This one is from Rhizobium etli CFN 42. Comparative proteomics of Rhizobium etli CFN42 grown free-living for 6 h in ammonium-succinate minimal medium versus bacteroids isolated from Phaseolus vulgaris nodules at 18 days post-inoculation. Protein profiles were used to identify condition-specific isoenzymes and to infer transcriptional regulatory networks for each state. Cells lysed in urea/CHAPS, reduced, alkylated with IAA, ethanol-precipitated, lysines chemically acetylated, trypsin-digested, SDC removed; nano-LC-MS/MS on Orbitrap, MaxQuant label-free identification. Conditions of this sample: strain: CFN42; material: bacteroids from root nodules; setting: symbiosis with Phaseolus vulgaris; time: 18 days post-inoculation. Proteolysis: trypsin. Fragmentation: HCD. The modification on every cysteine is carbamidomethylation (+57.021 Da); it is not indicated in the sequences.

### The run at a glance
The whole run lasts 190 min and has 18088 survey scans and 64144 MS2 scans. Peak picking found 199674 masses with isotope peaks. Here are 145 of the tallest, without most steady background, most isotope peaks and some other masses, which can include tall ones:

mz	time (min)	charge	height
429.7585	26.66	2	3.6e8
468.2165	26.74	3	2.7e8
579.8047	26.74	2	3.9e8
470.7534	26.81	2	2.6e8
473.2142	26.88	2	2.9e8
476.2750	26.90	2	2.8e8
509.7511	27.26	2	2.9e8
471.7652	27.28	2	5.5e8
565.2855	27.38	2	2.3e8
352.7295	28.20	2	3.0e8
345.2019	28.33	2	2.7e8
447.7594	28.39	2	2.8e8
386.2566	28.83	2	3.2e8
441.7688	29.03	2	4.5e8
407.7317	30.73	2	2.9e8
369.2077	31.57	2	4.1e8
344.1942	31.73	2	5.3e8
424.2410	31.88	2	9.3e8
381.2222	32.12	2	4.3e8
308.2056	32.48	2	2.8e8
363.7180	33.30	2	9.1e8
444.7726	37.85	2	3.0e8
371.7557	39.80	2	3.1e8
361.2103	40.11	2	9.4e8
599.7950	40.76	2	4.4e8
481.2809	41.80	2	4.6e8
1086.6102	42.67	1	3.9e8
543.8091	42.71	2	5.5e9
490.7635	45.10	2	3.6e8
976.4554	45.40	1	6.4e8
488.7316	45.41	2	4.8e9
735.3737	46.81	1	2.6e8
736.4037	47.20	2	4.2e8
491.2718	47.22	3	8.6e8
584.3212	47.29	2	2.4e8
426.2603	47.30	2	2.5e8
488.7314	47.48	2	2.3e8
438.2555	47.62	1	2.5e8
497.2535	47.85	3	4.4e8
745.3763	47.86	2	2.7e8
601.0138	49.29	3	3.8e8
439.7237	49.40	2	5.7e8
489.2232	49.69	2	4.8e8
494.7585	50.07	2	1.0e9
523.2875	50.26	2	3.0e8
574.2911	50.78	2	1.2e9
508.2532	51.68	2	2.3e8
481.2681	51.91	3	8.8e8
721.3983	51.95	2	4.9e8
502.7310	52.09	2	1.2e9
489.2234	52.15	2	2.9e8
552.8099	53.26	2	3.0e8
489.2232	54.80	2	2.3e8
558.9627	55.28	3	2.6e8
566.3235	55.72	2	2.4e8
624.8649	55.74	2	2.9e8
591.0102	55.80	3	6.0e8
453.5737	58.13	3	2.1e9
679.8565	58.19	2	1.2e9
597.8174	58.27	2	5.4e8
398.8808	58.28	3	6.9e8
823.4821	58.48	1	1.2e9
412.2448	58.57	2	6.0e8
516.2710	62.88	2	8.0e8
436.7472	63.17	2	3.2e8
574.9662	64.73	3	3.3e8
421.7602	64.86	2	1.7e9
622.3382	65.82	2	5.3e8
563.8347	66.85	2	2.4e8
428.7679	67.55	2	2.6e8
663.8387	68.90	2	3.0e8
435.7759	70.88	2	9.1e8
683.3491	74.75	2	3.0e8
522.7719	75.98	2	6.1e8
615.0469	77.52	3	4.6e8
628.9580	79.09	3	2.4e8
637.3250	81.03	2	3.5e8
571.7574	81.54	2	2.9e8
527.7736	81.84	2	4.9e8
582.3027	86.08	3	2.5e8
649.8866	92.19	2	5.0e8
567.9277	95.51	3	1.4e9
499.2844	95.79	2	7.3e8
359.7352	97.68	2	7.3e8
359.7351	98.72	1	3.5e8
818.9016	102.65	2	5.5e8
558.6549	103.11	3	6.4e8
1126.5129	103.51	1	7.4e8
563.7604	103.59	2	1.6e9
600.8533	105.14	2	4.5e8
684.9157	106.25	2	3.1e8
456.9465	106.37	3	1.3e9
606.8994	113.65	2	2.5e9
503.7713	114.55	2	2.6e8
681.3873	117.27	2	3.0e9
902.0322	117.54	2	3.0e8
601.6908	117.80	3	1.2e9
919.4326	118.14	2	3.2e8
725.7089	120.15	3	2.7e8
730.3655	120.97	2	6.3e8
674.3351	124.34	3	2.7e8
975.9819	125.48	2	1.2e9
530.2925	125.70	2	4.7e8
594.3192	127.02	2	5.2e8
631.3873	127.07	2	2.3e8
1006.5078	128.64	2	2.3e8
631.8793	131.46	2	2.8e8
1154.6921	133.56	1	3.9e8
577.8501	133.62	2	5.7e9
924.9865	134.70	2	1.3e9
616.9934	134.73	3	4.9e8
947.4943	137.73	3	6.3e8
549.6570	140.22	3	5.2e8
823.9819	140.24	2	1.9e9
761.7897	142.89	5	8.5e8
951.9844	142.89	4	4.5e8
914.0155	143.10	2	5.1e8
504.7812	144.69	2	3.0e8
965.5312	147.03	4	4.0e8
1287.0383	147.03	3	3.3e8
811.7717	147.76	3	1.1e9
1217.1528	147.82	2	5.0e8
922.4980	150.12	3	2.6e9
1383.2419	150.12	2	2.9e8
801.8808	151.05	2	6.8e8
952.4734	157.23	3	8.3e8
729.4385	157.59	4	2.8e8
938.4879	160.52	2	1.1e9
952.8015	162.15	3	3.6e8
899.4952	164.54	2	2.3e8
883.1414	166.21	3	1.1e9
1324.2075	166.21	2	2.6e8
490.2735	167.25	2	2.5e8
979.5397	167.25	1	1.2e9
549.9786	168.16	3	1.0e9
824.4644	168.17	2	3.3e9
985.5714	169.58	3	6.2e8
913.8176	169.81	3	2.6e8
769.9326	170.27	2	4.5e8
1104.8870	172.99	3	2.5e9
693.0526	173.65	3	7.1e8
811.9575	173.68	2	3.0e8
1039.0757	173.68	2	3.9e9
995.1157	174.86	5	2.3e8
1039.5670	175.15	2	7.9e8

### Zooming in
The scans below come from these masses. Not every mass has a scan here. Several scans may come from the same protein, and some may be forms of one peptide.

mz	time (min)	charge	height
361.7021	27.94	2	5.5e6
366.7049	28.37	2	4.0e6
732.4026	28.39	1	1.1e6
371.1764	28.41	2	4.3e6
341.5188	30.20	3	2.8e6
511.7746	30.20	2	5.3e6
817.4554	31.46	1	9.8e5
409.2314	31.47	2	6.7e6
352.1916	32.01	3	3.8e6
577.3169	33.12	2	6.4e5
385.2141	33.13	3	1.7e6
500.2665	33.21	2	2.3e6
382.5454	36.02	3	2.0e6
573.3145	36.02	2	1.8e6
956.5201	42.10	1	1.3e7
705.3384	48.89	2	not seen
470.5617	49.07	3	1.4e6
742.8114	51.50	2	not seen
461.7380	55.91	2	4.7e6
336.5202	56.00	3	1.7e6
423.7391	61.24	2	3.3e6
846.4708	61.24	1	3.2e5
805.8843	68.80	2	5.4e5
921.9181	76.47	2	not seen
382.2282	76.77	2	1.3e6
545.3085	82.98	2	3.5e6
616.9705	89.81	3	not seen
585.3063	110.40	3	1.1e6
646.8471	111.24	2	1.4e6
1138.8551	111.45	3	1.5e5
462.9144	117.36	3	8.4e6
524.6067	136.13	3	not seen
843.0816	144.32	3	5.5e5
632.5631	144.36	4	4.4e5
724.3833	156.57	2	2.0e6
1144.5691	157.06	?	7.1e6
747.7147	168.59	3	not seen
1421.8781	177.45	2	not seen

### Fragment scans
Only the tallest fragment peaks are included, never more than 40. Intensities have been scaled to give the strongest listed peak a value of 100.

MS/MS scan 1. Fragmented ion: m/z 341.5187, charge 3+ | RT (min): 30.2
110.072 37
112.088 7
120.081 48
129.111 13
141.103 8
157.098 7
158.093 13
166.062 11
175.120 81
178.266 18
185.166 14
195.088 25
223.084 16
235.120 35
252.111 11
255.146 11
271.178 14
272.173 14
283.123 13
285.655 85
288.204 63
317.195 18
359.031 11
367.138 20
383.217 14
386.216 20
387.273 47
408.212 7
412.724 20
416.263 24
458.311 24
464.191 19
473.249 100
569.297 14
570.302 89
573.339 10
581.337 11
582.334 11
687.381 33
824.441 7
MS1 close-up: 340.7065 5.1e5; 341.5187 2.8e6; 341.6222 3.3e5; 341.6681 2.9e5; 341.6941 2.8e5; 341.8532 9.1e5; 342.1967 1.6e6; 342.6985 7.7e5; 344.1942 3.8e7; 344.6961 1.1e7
Peptide: TPHNDAVIR
Confidence: 0.99
Assignments: y_1 175.120 | y_2 288.204 | y_3 387.273 | y_4 458.311 | y_5 573.339 | y_6 687.381 | y_7 824.441 | y_7++ 412.724 | b_5++ 283.123 | y_1-NH3 158.093 | y_2-NH3 271.178 | HND internal 367.138 | PHND internal 464.191 | H immonium 110.072 | R-NH3 immonium 112.088

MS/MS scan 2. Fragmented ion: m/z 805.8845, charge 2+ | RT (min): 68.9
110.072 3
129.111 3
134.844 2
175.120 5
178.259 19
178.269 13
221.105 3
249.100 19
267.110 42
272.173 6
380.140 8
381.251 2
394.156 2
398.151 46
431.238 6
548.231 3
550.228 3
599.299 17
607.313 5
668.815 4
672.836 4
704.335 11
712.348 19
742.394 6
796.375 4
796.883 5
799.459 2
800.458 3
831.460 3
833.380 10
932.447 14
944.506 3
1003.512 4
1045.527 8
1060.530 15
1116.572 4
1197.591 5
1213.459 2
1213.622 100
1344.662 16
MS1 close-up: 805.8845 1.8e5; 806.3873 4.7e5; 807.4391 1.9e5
Peptide: EHMPALVEGTDQAGR
Confidence: 0.99
Assignments: y_1 175.120 | y_4 431.238 | y_7 704.335 | y_8 833.380 | y_9 932.447 | y_10 1045.527 | y_11 1116.572 | y_12 1213.622 | y_12++ 607.313 | y_13 1344.662 | y_13++ 672.836 | b_2 267.110 | b_3 398.151 | b_2-H2O 249.100 | b_3-H2O 380.140 | b_5-H2O 548.231 | precursor-H2O++ 796.883 | PALV internal 381.251 | H immonium 110.072

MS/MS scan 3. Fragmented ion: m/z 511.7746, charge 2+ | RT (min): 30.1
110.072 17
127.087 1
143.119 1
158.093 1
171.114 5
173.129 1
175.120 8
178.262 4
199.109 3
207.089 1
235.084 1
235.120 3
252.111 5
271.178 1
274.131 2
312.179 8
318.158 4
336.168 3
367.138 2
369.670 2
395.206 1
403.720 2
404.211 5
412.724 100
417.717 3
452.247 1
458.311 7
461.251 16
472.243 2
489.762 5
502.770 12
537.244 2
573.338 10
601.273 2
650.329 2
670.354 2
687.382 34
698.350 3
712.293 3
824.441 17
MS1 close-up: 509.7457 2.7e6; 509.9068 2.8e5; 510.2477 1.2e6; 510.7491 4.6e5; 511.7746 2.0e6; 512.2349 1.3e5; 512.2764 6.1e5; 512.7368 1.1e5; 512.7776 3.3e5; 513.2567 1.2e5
Same neutral mass as scan 1, at another charge and at about the same time. Shared peaks include that scan's y_1, y_4, y_5, y_6, y_7 and y_7++.
Peptide: TPHNDAVIR
Confidence: 0.99
Assignments: y_1 175.120 | y_4 458.311 | y_5 573.338 | y_6 687.382 | y_7 824.441 | y_7++ 412.724 | y_8++ 461.251 | b_2 199.109 | b_3 336.168 | y_1-NH3 158.093 | y_2-NH3 271.178 | y_6-NH3 670.354 | y_7-H2O++ 403.720 | y_7-NH3++ 404.211 | y_8-H2O++ 452.247 | b_3-H2O 318.158 | a_2 171.114 | precursor-H2O++ 502.770 | PH internal 235.120 | HN internal 252.111 | HND internal 367.138 | H immonium 110.072

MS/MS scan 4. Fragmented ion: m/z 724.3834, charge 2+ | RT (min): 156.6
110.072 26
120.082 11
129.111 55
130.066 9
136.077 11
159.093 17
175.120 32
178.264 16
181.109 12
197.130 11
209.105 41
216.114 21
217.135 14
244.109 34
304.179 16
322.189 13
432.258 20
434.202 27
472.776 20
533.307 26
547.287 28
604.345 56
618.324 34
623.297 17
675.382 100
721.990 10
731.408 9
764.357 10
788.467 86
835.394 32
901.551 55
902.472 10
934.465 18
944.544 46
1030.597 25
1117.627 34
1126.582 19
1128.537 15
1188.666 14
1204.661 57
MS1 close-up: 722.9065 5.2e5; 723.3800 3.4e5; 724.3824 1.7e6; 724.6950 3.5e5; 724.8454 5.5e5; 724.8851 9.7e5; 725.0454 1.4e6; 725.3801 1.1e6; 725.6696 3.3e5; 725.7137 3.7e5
Peptide: GWSSELLAATGLSR
Confidence: 0.99
Assignments: y_1 175.120 | y_4 432.258 | y_5 533.307 | y_6 604.345 | y_7 675.382 | y_8 788.467 | y_9 901.551 | y_10 1030.597 | y_11 1117.627 | y_12 1204.661 | b_2 244.109 | a_2 216.114 | W immonium 159.093

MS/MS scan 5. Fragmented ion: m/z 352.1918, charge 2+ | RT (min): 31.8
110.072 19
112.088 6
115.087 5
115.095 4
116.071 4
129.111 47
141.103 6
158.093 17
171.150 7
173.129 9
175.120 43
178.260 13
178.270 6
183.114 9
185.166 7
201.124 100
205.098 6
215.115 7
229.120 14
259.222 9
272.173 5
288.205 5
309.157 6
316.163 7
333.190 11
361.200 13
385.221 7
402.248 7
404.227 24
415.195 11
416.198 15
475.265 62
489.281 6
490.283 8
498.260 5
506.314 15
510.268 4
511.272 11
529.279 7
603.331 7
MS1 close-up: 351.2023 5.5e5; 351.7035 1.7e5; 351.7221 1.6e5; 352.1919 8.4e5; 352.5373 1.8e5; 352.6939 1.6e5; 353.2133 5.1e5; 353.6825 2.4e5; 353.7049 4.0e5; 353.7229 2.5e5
Peptide: DLAATGR
Confidence: 0.70
Assignments: y_1 175.120 | y_3 333.190 | y_4 404.227 | y_5 475.265 | b_2 229.120 | y_1-NH3 158.093 | y_2-NH3 215.115 | y_3-NH3 316.163 | a_2 201.124 | R-NH3 immonium 112.088

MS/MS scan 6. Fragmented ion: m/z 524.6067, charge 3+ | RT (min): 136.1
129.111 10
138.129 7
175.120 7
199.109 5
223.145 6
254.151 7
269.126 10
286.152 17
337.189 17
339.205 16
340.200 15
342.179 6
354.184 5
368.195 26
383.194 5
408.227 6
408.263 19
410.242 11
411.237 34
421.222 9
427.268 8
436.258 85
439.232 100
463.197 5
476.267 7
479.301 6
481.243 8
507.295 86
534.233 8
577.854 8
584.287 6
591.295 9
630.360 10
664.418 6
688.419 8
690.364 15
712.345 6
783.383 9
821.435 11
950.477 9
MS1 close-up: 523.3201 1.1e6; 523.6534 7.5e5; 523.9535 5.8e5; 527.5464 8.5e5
Peptide: HEFVAQAVVDGLMR
Confidence: 0.90
Assignments: y_1 175.120 | y_4 476.267 | y_5 591.295 | y_6 690.364 | b_5 584.287 | b_6 712.345 | b_7 783.383 | b_7-H2O++ 383.194

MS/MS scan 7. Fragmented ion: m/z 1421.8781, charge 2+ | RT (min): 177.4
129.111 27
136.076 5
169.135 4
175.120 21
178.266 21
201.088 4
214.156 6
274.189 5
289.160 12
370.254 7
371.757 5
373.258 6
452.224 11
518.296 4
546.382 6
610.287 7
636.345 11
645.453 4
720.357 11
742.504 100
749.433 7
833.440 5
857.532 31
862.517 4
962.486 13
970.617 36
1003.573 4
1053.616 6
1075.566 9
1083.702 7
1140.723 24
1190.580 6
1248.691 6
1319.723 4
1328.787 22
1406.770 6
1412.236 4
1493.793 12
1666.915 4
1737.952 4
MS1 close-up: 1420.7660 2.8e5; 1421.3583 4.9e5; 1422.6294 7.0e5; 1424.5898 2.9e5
Peptide: unassigned

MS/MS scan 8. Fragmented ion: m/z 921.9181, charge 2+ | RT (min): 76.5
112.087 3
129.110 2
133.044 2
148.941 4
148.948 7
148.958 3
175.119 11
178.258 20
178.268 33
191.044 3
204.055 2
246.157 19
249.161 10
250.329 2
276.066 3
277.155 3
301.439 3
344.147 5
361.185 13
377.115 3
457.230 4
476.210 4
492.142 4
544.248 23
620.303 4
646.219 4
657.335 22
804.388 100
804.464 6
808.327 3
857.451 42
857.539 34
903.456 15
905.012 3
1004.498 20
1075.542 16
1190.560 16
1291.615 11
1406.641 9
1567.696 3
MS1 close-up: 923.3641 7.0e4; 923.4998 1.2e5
Peptide: LYCDTDATVPSGTETGR
Confidence: 0.99
Assignments: y_1 175.119 | y_6 620.303 | y_8 804.388 | y_9 903.456 | y_10 1004.498 | y_11 1075.542 | y_12 1190.560 | y_13 1291.615 | y_14 1406.641 | b_2 277.155 | a_2 249.161 | CD internal 276.066 | CDT internal 377.115 | CDTD internal 492.142 | R-NH3 immonium 112.087 | C(cam) immonium 133.044

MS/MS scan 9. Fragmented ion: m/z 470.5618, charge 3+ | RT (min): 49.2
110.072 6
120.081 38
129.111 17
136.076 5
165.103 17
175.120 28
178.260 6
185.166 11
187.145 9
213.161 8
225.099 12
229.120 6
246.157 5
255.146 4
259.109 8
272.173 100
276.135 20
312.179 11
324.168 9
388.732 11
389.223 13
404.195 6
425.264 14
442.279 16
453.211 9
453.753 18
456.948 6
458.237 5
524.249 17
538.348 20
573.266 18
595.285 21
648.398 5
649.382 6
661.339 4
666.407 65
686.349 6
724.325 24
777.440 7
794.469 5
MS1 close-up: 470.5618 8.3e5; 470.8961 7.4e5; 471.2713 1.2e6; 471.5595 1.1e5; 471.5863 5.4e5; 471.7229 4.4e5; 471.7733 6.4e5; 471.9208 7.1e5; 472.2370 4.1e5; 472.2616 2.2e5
Peptide: SHVEAAELDADPR
Confidence: 0.99
Assignments: y_1 175.120 | y_2 272.173 | y_4 458.237 | y_5 573.266 | y_6 686.349 | b_2 225.099 | b_3 324.168 | b_4 453.211 | b_5 524.249 | b_6 595.285 | b_7 724.325 | y_2-NH3 255.146 | VE internal 229.120 | H immonium 110.072
Probably mixed in: FQQLLHR [z=2] - b_2 276.135 | y_2 312.179 | b_3 404.195 | y_3 425.264 | y_4 538.348 | y_5 666.407 | y_6 794.469

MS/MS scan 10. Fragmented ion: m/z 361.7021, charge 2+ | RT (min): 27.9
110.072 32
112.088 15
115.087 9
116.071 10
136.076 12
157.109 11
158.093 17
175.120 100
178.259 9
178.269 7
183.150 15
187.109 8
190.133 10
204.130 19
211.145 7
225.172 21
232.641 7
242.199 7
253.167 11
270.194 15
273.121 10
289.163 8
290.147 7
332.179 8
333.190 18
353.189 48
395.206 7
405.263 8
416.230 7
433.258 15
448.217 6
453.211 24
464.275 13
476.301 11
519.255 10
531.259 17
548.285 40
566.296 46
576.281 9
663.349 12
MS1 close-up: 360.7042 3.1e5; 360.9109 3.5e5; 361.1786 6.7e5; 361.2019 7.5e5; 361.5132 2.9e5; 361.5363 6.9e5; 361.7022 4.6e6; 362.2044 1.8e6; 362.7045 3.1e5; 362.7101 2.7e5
Peptide: unidentified

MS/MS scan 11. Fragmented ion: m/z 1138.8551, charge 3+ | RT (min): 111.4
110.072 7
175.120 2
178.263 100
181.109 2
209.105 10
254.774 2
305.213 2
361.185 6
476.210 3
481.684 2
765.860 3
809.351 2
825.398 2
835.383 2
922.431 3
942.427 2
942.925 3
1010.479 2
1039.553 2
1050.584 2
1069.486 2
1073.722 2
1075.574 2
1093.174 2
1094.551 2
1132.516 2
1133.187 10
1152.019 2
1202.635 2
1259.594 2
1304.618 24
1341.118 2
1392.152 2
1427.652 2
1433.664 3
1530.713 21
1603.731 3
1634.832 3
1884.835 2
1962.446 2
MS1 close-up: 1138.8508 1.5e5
Peptide: HATGHETYLTFSGQSEHPEPGEVIFADDEGR selected as M+1
Confidence: 0.80
Competing matches: HATGHETYLTFSGQ[+0.9840]SEHPEPGEVIFADDEGR (confidence 0.10)
The extra dalton could be deamidation or an isotope peak.
Assignments (first sequence): y_1 175.120 | y_3 361.185 | y_4 476.210 | y_7 809.351 | y_8 922.431 | y_12 1304.618 | y_13 1433.664 | y_21++ 1152.019 | b_2 209.105 | b_9 1010.479 | b_14 1530.713 | b_14++ 765.860 | b_17++ 942.427 | b_21++ 1132.516 | y_15-H2O++ 825.398 | y_20-H2O++ 1069.486 | a_2 181.109 | H immonium 110.072 | b_17++ isotope 942.925

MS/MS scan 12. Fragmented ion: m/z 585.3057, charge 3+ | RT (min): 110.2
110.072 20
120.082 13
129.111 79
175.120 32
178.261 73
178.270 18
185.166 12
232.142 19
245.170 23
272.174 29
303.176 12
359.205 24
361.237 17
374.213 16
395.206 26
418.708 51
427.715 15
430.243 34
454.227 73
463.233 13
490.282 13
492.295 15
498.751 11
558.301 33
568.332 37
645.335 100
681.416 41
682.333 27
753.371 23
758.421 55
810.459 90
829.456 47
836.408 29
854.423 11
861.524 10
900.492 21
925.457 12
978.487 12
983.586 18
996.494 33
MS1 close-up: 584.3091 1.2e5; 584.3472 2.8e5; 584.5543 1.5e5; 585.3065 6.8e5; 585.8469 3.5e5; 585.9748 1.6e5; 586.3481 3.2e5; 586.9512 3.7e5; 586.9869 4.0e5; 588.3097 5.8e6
Peptide: HWSVTAATAALSQASPR
Confidence: 0.99
Assignments: y_1 175.120 | y_2 272.174 | y_3 359.205 | y_4 430.243 | y_5 558.301 | y_6 645.335 | y_7 758.421 | y_8 829.456 | y_9 900.492 | b_6 682.333 | b_7 753.371 | b_8 854.423 | b_8++ 427.715 | b_9 925.457 | b_9++ 463.233 | b_10 996.494 | b_10++ 498.751 | b_8-H2O 836.408 | b_8-H2O++ 418.708 | b_9-H2O++ 454.227 | b_10-H2O 978.487 | H immonium 110.072

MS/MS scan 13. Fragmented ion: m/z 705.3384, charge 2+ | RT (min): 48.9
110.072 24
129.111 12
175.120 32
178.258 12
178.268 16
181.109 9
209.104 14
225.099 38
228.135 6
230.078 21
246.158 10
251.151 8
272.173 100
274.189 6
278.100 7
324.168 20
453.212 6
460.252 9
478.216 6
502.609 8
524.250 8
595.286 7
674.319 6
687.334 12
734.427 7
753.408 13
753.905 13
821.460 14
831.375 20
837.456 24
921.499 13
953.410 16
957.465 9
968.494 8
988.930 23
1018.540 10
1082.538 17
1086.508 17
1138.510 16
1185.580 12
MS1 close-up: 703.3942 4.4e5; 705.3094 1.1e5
The same neutral mass as scan 9, at another charge and at about the same time. The peaks in common include that scan's b_2, b_3, b_4, b_5, b_6, y_1 and y_2.
Peptide: SHVEAAELDADPR
Confidence: 0.99
Assignments: y_1 175.120 | y_2 272.173 | y_9 957.465 | y_10 1086.508 | y_11 1185.580 | b_2 225.099 | b_3 324.168 | b_4 453.212 | b_5 524.250 | b_6 595.286 | b_11 1138.510 | H immonium 110.072

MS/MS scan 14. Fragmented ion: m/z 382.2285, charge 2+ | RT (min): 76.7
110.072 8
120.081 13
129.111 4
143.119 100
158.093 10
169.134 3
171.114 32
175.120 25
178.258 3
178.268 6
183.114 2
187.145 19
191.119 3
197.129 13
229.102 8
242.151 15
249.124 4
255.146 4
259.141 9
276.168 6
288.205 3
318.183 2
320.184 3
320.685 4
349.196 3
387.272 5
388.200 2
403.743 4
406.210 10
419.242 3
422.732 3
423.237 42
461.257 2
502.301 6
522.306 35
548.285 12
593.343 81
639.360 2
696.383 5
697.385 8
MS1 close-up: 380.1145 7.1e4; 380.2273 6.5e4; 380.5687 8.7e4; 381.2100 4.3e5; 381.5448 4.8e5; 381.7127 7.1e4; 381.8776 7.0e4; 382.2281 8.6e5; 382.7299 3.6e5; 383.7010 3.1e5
Peptide: GLAVFTR
Confidence: 0.85
Assignments: y_1 175.120 | y_2 276.168 | y_3 423.237 | y_4 522.306 | y_5 593.343 | b_2 171.114 | b_3 242.151 | y_1-NH3 158.093 | y_2-NH3 259.141 | y_3-NH3 406.210 | a_2 143.119 | FT internal 249.124 | AVF internal 318.183 | F immonium 120.081
Probably mixed in: INAFGHDVLR [z=3] - y_2 288.205 | y_3 387.272 | y_4 502.301 | y_5 639.360 | y_6 696.383

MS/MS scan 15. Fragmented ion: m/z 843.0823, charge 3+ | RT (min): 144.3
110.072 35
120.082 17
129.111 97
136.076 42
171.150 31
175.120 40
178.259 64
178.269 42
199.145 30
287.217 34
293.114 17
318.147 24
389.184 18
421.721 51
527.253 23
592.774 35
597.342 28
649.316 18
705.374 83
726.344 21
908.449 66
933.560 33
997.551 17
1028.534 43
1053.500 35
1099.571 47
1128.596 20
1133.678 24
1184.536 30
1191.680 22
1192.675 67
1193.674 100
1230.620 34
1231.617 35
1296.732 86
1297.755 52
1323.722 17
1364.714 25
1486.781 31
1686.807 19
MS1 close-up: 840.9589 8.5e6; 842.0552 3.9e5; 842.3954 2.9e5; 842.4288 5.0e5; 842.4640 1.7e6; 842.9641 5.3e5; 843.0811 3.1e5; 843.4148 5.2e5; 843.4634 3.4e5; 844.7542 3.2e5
Peptide: LDRPEDQAQMLMASVHGAMLSAR
Confidence: 0.90
Assignments: y_1 175.120 | y_7 705.374 | y_8++ 421.721 | y_10 1028.534 | y_11 1099.571 | y_12 1230.620 | b_6 726.344 | b_9 1053.500 | b_9++ 527.253 | b_10 1184.536 | b_10++ 592.774 | b_11++ 649.316 | MASV internal 389.184 | H immonium 110.072 | y_12 isotope 1231.617

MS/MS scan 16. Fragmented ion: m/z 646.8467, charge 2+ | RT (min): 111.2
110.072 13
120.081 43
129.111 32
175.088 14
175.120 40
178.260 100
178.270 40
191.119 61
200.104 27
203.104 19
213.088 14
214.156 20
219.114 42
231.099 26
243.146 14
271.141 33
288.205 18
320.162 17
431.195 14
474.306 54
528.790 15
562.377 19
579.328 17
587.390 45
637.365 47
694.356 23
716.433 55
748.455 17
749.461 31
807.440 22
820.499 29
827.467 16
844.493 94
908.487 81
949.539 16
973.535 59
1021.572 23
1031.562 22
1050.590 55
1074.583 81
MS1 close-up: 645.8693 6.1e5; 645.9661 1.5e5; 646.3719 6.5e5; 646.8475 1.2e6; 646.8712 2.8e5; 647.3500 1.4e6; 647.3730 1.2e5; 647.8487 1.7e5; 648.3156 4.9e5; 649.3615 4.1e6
Peptide: AFTEQEISVLR
Confidence: 0.99
Assignments: y_1 175.120 | y_2 288.205 | y_4 474.306 | y_5 587.390 | y_6 716.433 | y_7 844.493 | y_8 973.535 | y_9 1074.583 | b_2 219.114 | b_3 320.162 | y_7-NH3 827.467 | y_9-H2O++ 528.790 | b_4-H2O 431.195 | a_2 191.119 | TE-CO internal 203.104 | TE-H2O internal 213.088 | TE internal 231.099 | F immonium 120.081
Probably mixed in: AGAAITIDAAYVR [z=2] - b_3 200.104 | b_4 271.141 | y_5 579.328 | y_6 694.356 | y_7 807.440 | y_8 908.487 | y_9 1021.572

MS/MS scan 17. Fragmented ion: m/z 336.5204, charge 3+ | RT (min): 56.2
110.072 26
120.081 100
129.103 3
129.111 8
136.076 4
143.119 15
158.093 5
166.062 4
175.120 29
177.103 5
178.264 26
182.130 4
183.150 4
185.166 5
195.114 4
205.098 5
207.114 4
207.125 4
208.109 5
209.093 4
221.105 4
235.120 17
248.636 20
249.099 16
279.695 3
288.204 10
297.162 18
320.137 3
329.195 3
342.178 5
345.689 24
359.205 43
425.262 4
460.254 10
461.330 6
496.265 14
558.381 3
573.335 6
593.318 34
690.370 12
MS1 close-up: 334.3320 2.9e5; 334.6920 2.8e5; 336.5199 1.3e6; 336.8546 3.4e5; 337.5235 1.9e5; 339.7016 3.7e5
Peptide: FGLPPHPSR
Confidence: 0.99
Assignments: y_1 175.120 | y_3 359.205 | y_4 496.265 | y_4++ 248.636 | y_5 593.318 | y_5++ 297.162 | y_6 690.370 | y_6++ 345.689 | b_2 205.098 | y_1-NH3 158.093 | y_3-NH3 342.178 | a_2 177.103 | PP internal 195.114 | PH-CO internal 207.125 | PH internal 235.120 | H immonium 110.072 | F immonium 120.081

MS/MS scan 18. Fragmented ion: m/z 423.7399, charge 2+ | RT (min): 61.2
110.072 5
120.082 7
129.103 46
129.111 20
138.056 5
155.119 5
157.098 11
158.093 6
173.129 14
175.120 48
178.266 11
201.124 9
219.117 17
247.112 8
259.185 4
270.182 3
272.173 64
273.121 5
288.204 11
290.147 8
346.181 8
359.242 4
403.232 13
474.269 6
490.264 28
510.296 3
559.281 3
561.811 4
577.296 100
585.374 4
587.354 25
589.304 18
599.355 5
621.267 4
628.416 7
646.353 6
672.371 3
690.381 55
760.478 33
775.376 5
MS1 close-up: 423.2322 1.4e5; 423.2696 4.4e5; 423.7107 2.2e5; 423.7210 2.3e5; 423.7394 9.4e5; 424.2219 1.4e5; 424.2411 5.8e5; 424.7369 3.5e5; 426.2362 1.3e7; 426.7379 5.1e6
Peptide: GVISSLDR
Confidence: 0.99
Assignments: y_1 175.120 | y_2 290.147 | y_3 403.232 | y_4 490.264 | y_5 577.296 | y_6 690.381 | b_2 157.098 | b_3 270.182 | y_1-NH3 158.093 | y_2-NH3 273.121 | y_5-H2O 559.281 | y_6-H2O 672.371 | a_2 129.103 | IS-CO internal 173.129 | IS internal 201.124

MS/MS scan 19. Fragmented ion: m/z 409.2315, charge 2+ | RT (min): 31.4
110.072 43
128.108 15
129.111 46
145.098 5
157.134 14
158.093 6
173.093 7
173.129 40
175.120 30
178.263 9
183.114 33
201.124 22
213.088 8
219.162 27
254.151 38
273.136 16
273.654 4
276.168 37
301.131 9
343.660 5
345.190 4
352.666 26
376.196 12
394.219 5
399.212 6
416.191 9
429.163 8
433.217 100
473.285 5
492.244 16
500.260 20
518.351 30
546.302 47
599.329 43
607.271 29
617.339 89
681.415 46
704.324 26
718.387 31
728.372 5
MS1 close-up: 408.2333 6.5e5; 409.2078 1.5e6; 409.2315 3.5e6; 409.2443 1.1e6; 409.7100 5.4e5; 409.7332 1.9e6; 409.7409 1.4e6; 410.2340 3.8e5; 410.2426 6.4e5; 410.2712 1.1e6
Peptide: VTAIGGGSR
Confidence: 0.99
Assignments: y_1 175.120 | y_4 376.196 | y_5 433.217 | y_6 546.302 | y_6++ 273.654 | y_7 617.339 | y_8 718.387 | b_2 201.124 | y_1-NH3 158.093 | y_5-NH3 416.191 | y_7-H2O 599.329 | b_2-H2O 183.114 | b_3-H2O 254.151 | a_2 173.129 | TA-CO internal 145.098 | TA internal 173.093

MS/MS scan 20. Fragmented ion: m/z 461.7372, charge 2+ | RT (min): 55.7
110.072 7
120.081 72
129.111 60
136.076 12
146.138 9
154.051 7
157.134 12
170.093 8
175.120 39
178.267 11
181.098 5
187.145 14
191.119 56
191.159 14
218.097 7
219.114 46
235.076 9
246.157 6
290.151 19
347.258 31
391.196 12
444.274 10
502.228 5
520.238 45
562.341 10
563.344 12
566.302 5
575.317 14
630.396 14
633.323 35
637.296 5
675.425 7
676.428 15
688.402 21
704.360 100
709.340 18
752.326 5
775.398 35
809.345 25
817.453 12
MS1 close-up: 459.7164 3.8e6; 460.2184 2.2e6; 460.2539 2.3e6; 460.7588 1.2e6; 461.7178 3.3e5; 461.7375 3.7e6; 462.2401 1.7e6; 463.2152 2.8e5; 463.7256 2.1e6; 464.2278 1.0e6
Peptide: FAAIETDR
Confidence: 0.99
Assignments: y_1 175.120 | y_3 391.196 | y_4 520.238 | y_6 704.360 | y_7 775.398 | b_2 219.114 | b_3 290.151 | b_6 633.323 | y_4-H2O 502.228 | a_2 191.119 | F immonium 120.081

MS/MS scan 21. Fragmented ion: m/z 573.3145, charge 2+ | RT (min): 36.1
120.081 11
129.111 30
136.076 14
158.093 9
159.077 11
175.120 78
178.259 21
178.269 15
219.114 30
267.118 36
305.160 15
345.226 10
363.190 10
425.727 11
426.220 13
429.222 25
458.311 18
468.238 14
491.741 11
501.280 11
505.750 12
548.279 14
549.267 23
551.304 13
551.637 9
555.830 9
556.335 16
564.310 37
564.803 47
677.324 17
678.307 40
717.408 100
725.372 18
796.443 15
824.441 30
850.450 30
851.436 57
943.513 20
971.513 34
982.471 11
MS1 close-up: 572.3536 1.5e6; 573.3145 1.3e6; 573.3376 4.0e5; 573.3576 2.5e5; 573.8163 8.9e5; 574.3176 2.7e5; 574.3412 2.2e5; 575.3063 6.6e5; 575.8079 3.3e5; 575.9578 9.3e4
Peptide: ASNRPAQVFR
Confidence: 0.99
Assignments: y_1 175.120 | y_6 717.408 | b_2 159.077 | b_4 429.222 | b_7 725.372 | b_7++ 363.190 | b_8 824.441 | b_9 971.513 | y_1-NH3 158.093 | y_2-NH3 305.160 | a_8 796.443 | a_9 943.513 | precursor-H2O++ 564.310 | precursor-NH3++ 564.803 | F immonium 120.081

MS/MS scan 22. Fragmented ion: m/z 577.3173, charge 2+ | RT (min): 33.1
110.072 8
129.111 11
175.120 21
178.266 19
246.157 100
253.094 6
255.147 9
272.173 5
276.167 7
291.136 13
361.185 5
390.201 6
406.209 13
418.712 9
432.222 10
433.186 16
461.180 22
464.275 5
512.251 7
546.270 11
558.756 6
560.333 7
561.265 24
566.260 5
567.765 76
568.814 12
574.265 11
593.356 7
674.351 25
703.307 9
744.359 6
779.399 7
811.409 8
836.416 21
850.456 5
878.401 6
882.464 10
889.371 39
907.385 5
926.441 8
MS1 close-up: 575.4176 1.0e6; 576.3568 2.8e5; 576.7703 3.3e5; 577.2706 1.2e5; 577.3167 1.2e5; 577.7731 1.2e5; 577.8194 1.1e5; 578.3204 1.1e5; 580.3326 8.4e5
Peptide: FRQEHALPR
Confidence: 0.90
Assignments: y_1 175.120 | y_2 272.173 | y_5 593.356 | y_7 850.456 | b_7 882.464 | y_2-NH3 255.147 | H immonium 110.072
Probably mixed in: EPDHLEADAR [z=2] - y_2 246.157 | y_3 361.185 | y_4 432.222 | y_5 561.265 | y_6 674.351 | y_7 811.409 | b_8 907.385 | y_8 926.441

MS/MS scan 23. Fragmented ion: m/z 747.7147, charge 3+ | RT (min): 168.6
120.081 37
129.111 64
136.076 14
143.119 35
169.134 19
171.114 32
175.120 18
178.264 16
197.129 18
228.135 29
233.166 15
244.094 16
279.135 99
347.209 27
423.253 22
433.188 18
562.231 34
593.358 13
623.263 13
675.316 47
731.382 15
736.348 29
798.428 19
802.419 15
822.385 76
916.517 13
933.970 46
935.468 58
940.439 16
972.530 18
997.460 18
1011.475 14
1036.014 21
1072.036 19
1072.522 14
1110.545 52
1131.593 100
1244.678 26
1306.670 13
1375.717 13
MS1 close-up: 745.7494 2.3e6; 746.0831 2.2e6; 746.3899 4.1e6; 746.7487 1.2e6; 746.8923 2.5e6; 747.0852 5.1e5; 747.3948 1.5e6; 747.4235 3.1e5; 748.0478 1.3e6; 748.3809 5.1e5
Peptide: no confident match

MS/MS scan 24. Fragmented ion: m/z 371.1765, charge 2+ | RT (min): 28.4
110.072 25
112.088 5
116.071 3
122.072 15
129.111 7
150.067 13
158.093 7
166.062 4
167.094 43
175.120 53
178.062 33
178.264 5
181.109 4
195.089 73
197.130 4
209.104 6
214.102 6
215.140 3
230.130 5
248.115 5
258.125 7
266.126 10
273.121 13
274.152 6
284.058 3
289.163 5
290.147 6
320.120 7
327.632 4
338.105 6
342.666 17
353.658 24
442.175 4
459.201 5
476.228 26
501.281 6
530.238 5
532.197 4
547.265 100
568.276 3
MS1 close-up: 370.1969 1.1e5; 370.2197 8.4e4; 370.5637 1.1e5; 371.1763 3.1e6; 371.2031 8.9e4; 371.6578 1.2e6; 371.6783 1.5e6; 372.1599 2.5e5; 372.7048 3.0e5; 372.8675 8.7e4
Peptide: no confident match

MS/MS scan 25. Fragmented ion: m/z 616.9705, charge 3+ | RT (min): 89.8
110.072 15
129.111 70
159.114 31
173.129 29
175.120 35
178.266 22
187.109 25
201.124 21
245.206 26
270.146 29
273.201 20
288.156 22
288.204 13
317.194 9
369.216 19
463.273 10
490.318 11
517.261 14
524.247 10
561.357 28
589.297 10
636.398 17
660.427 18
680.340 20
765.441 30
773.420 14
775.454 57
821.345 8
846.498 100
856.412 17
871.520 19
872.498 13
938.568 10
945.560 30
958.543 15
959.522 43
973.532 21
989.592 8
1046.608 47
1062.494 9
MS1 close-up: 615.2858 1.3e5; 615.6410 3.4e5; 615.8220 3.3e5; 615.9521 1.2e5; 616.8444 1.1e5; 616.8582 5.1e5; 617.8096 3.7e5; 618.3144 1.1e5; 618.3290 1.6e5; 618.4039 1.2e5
Peptide: not identified

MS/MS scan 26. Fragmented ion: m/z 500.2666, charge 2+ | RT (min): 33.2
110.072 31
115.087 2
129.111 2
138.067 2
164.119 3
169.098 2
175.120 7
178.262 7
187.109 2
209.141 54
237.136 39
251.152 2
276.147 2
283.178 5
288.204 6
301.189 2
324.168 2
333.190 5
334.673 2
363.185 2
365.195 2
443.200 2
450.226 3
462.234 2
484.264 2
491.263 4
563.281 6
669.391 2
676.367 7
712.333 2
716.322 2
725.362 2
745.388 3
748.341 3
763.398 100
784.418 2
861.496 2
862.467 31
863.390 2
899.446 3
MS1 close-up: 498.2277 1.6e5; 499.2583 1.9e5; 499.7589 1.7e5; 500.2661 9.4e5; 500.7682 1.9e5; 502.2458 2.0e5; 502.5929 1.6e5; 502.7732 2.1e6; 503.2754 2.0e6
Peptide: HVSLTETGR
Confidence: 0.99
Assignments: y_1 175.120 | y_3 333.190 | y_4 462.234 | y_5 563.281 | y_6 676.367 | y_7 763.398 | y_8 862.467 | b_2 237.136 | b_3 324.168 | y_7-H2O 745.388 | a_2 209.141 | precursor-H2O++ 491.263 | VS-H2O internal 169.098 | VS internal 187.109 | H immonium 110.072

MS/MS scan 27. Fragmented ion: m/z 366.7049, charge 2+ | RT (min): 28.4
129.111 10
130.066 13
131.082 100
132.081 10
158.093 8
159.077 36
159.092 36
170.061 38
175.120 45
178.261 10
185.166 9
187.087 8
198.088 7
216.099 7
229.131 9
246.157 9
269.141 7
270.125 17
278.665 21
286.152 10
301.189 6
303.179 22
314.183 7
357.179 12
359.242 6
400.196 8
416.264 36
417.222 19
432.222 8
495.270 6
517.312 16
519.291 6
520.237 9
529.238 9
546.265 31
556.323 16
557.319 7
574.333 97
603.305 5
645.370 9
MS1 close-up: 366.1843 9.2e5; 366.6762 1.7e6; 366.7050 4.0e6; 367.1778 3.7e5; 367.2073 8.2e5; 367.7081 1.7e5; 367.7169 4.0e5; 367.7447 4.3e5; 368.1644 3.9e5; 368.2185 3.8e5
Peptide: SAGTGIAR
Confidence: 0.99
Assignments: y_1 175.120 | y_2 246.157 | y_3 359.242 | y_4 416.264 | y_5 517.312 | y_6 574.333 | y_7 645.370 | b_2 159.077 | b_3 216.099 | y_1-NH3 158.093 | y_2-NH3 229.131 | y_6-H2O 556.323 | y_6-H2O++ 278.665 | y_7-H2O++ 314.183 | b_3-H2O 198.088 | a_2 131.082

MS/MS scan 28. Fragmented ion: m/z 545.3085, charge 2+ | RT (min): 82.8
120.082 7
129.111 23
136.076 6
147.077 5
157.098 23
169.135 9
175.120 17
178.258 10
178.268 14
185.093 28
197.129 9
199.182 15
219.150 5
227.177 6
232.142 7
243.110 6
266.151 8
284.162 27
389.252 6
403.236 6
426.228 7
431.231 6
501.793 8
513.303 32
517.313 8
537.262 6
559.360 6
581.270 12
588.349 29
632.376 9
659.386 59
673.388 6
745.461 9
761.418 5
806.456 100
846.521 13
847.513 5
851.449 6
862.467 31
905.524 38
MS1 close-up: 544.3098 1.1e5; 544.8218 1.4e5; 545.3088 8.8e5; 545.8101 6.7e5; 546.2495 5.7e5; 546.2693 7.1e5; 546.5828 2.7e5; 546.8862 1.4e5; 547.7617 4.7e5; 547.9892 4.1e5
Peptide: SPVFAAQTLR
Confidence: 0.99
Assignments: y_1 175.120 | y_3 389.252 | y_4 517.313 | y_5 588.349 | y_6 659.386 | y_7 806.456 | y_8 905.524 | y_9++ 501.793 | b_2 185.093 | b_3 284.162 | b_4 431.231 | b_3-H2O 266.151 | a_2 157.098 | a_4 403.236 | PV-CO internal 169.135 | PV internal 197.129 | F immonium 120.082

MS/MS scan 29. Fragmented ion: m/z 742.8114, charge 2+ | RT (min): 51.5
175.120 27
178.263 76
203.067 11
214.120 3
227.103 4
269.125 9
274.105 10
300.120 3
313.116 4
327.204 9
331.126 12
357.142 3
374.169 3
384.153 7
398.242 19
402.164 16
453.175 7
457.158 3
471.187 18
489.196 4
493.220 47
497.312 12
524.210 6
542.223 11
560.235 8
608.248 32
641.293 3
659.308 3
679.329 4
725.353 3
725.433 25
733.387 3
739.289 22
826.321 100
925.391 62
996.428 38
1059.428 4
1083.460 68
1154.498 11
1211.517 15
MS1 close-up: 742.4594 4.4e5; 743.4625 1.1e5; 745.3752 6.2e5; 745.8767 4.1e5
Peptide: SDAGASAVSMN[+0.9840]GTCR
Confidence: 0.99
Assignments: y_1 175.120 | y_4 493.220 | y_5 608.248 | y_6 739.289 | y_7 826.321 | y_8 925.391 | y_9 996.428 | y_10 1083.460 | y_11 1154.498 | y_12 1211.517 | b_2 203.067 | b_3 274.105 | b_4 331.126 | b_5 402.164 | b_6 489.196 | b_7 560.235 | b_8 659.308 | b_4-H2O 313.116 | b_5-H2O 384.153 | b_6-H2O 471.187 | b_8-H2O 641.293 | a_5 374.169

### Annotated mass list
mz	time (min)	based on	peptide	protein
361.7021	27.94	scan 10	unlabelled	-
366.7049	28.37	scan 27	SAGTGIAR	xylBch
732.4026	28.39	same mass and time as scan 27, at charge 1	SAGTGIAR	xylBch
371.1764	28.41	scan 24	unlabelled	-
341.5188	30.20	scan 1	TPHNDAVIR	xylBch
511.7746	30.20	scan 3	TPHNDAVIR	xylBch
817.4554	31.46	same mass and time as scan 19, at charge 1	VTAIGGGSR	xylBch
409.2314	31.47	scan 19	VTAIGGGSR	xylBch
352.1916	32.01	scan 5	DLAATGR (uncertain)	ribH2, if the peptide is right
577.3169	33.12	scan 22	FRQEHALPR	Hypothetical conserved protein (Q2K625)
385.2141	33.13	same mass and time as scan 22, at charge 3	FRQEHALPR	Hypothetical conserved protein (Q2K625)
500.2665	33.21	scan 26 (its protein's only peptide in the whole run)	HVSLTETGR	HTH-type transcriptional regulator TtuA (Q2K058) (rests on one peptide)
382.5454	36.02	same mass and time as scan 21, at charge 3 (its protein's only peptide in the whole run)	ASNRPAQVFR	Probable DNA hydrolase protein, MutT/nudix protein family (Q2JZR5) (rests on one peptide)
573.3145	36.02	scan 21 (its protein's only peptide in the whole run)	ASNRPAQVFR	Probable DNA hydrolase protein, MutT/nudix protein family (Q2JZR5) (rests on one peptide)
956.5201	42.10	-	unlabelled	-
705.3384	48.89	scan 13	SHVEAAELDADPR	xylBch
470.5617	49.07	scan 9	SHVEAAELDADPR	xylBch
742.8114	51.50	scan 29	SDAGASAVSMN[+0.9840]GTCR	Hypothetical conserved protein (Q2JZL1)
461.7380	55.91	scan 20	FAAIETDR	Hydrolase protein (Q2KAD0)
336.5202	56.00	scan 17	FGLPPHPSR	Hydrolase protein (Q2KAD0)
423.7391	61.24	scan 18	GVISSLDR	trmJ
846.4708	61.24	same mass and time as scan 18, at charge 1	GVISSLDR	trmJ
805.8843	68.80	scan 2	EHMPALVEGTDQAGR	xylBch
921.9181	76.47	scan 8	LYCDTDATVPSGTETGR	Mandelate racemase/muconate lactonizing enzyme protein (Q2K096)
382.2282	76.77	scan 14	GLAVFTR	Hypothetical conserved protein (Q2JZL1)
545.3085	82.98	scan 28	SPVFAAQTLR	trmJ
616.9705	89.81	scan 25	unlabelled	-
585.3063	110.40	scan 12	HWSVTAATAALSQASPR	Hypothetical conserved protein (Q2K625)
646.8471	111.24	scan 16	AFTEQEISVLR	trmJ
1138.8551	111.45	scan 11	HATGHETYLTFSGQSEHPEPGEVIFADDEGR selected as M+1 (uncertain)	Hypothetical conserved protein (Q2K625)
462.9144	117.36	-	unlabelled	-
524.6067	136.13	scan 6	HEFVAQAVVDGLMR	ribH2
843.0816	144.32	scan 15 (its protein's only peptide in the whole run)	LDRPEDQAQMLMASVHGAMLSAR	Probable transcriptional regulator protein, TetR family (Q2K6R8) (rests on one peptide)
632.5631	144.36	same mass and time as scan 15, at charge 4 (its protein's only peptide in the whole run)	LDRPEDQAQMLMASVHGAMLSAR	Probable transcriptional regulator protein, TetR family (Q2K6R8) (rests on one peptide)
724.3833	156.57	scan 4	GWSSELLAATGLSR	xylBch
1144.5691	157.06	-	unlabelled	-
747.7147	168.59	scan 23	unlabelled	-
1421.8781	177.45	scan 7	unlabelled	-

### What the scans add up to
- Scans 1, 2, 3, 4, 9, 13, 19 and 27: 6 peptides of Xylulose kinase (xylBch, Q2K432). These scans cover residues 103-115, 184-212, 339-347 and 383-399 of its 484 residues.
- Scans 11, 12 and 22: 3 peptides of Hypothetical conserved protein (RHE_CH02944, Q2K625). These scans cover residues 86-94, 129-159 and 211-227 of its 232 residues.
- Scans 14 and 29: 2 peptides of Hypothetical conserved protein (RHE_PF00082, Q2JZL1). These scans cover residues 82-103 of its 197 residues.
- Scans 16, 18 and 28: 3 peptides of tRNA (cytidine/uridine-2'-O-)-methyltransferase TrmJ (trmJ, Q2K7U1). These scans cover residues 103-112 and 232-250 of its 276 residues.
- Scans 17 and 20: 2 peptides of Hydrolase protein (RHE_CH01403, Q2KAD0). These scans cover residues 109-117 and 179-186 of its 190 residues.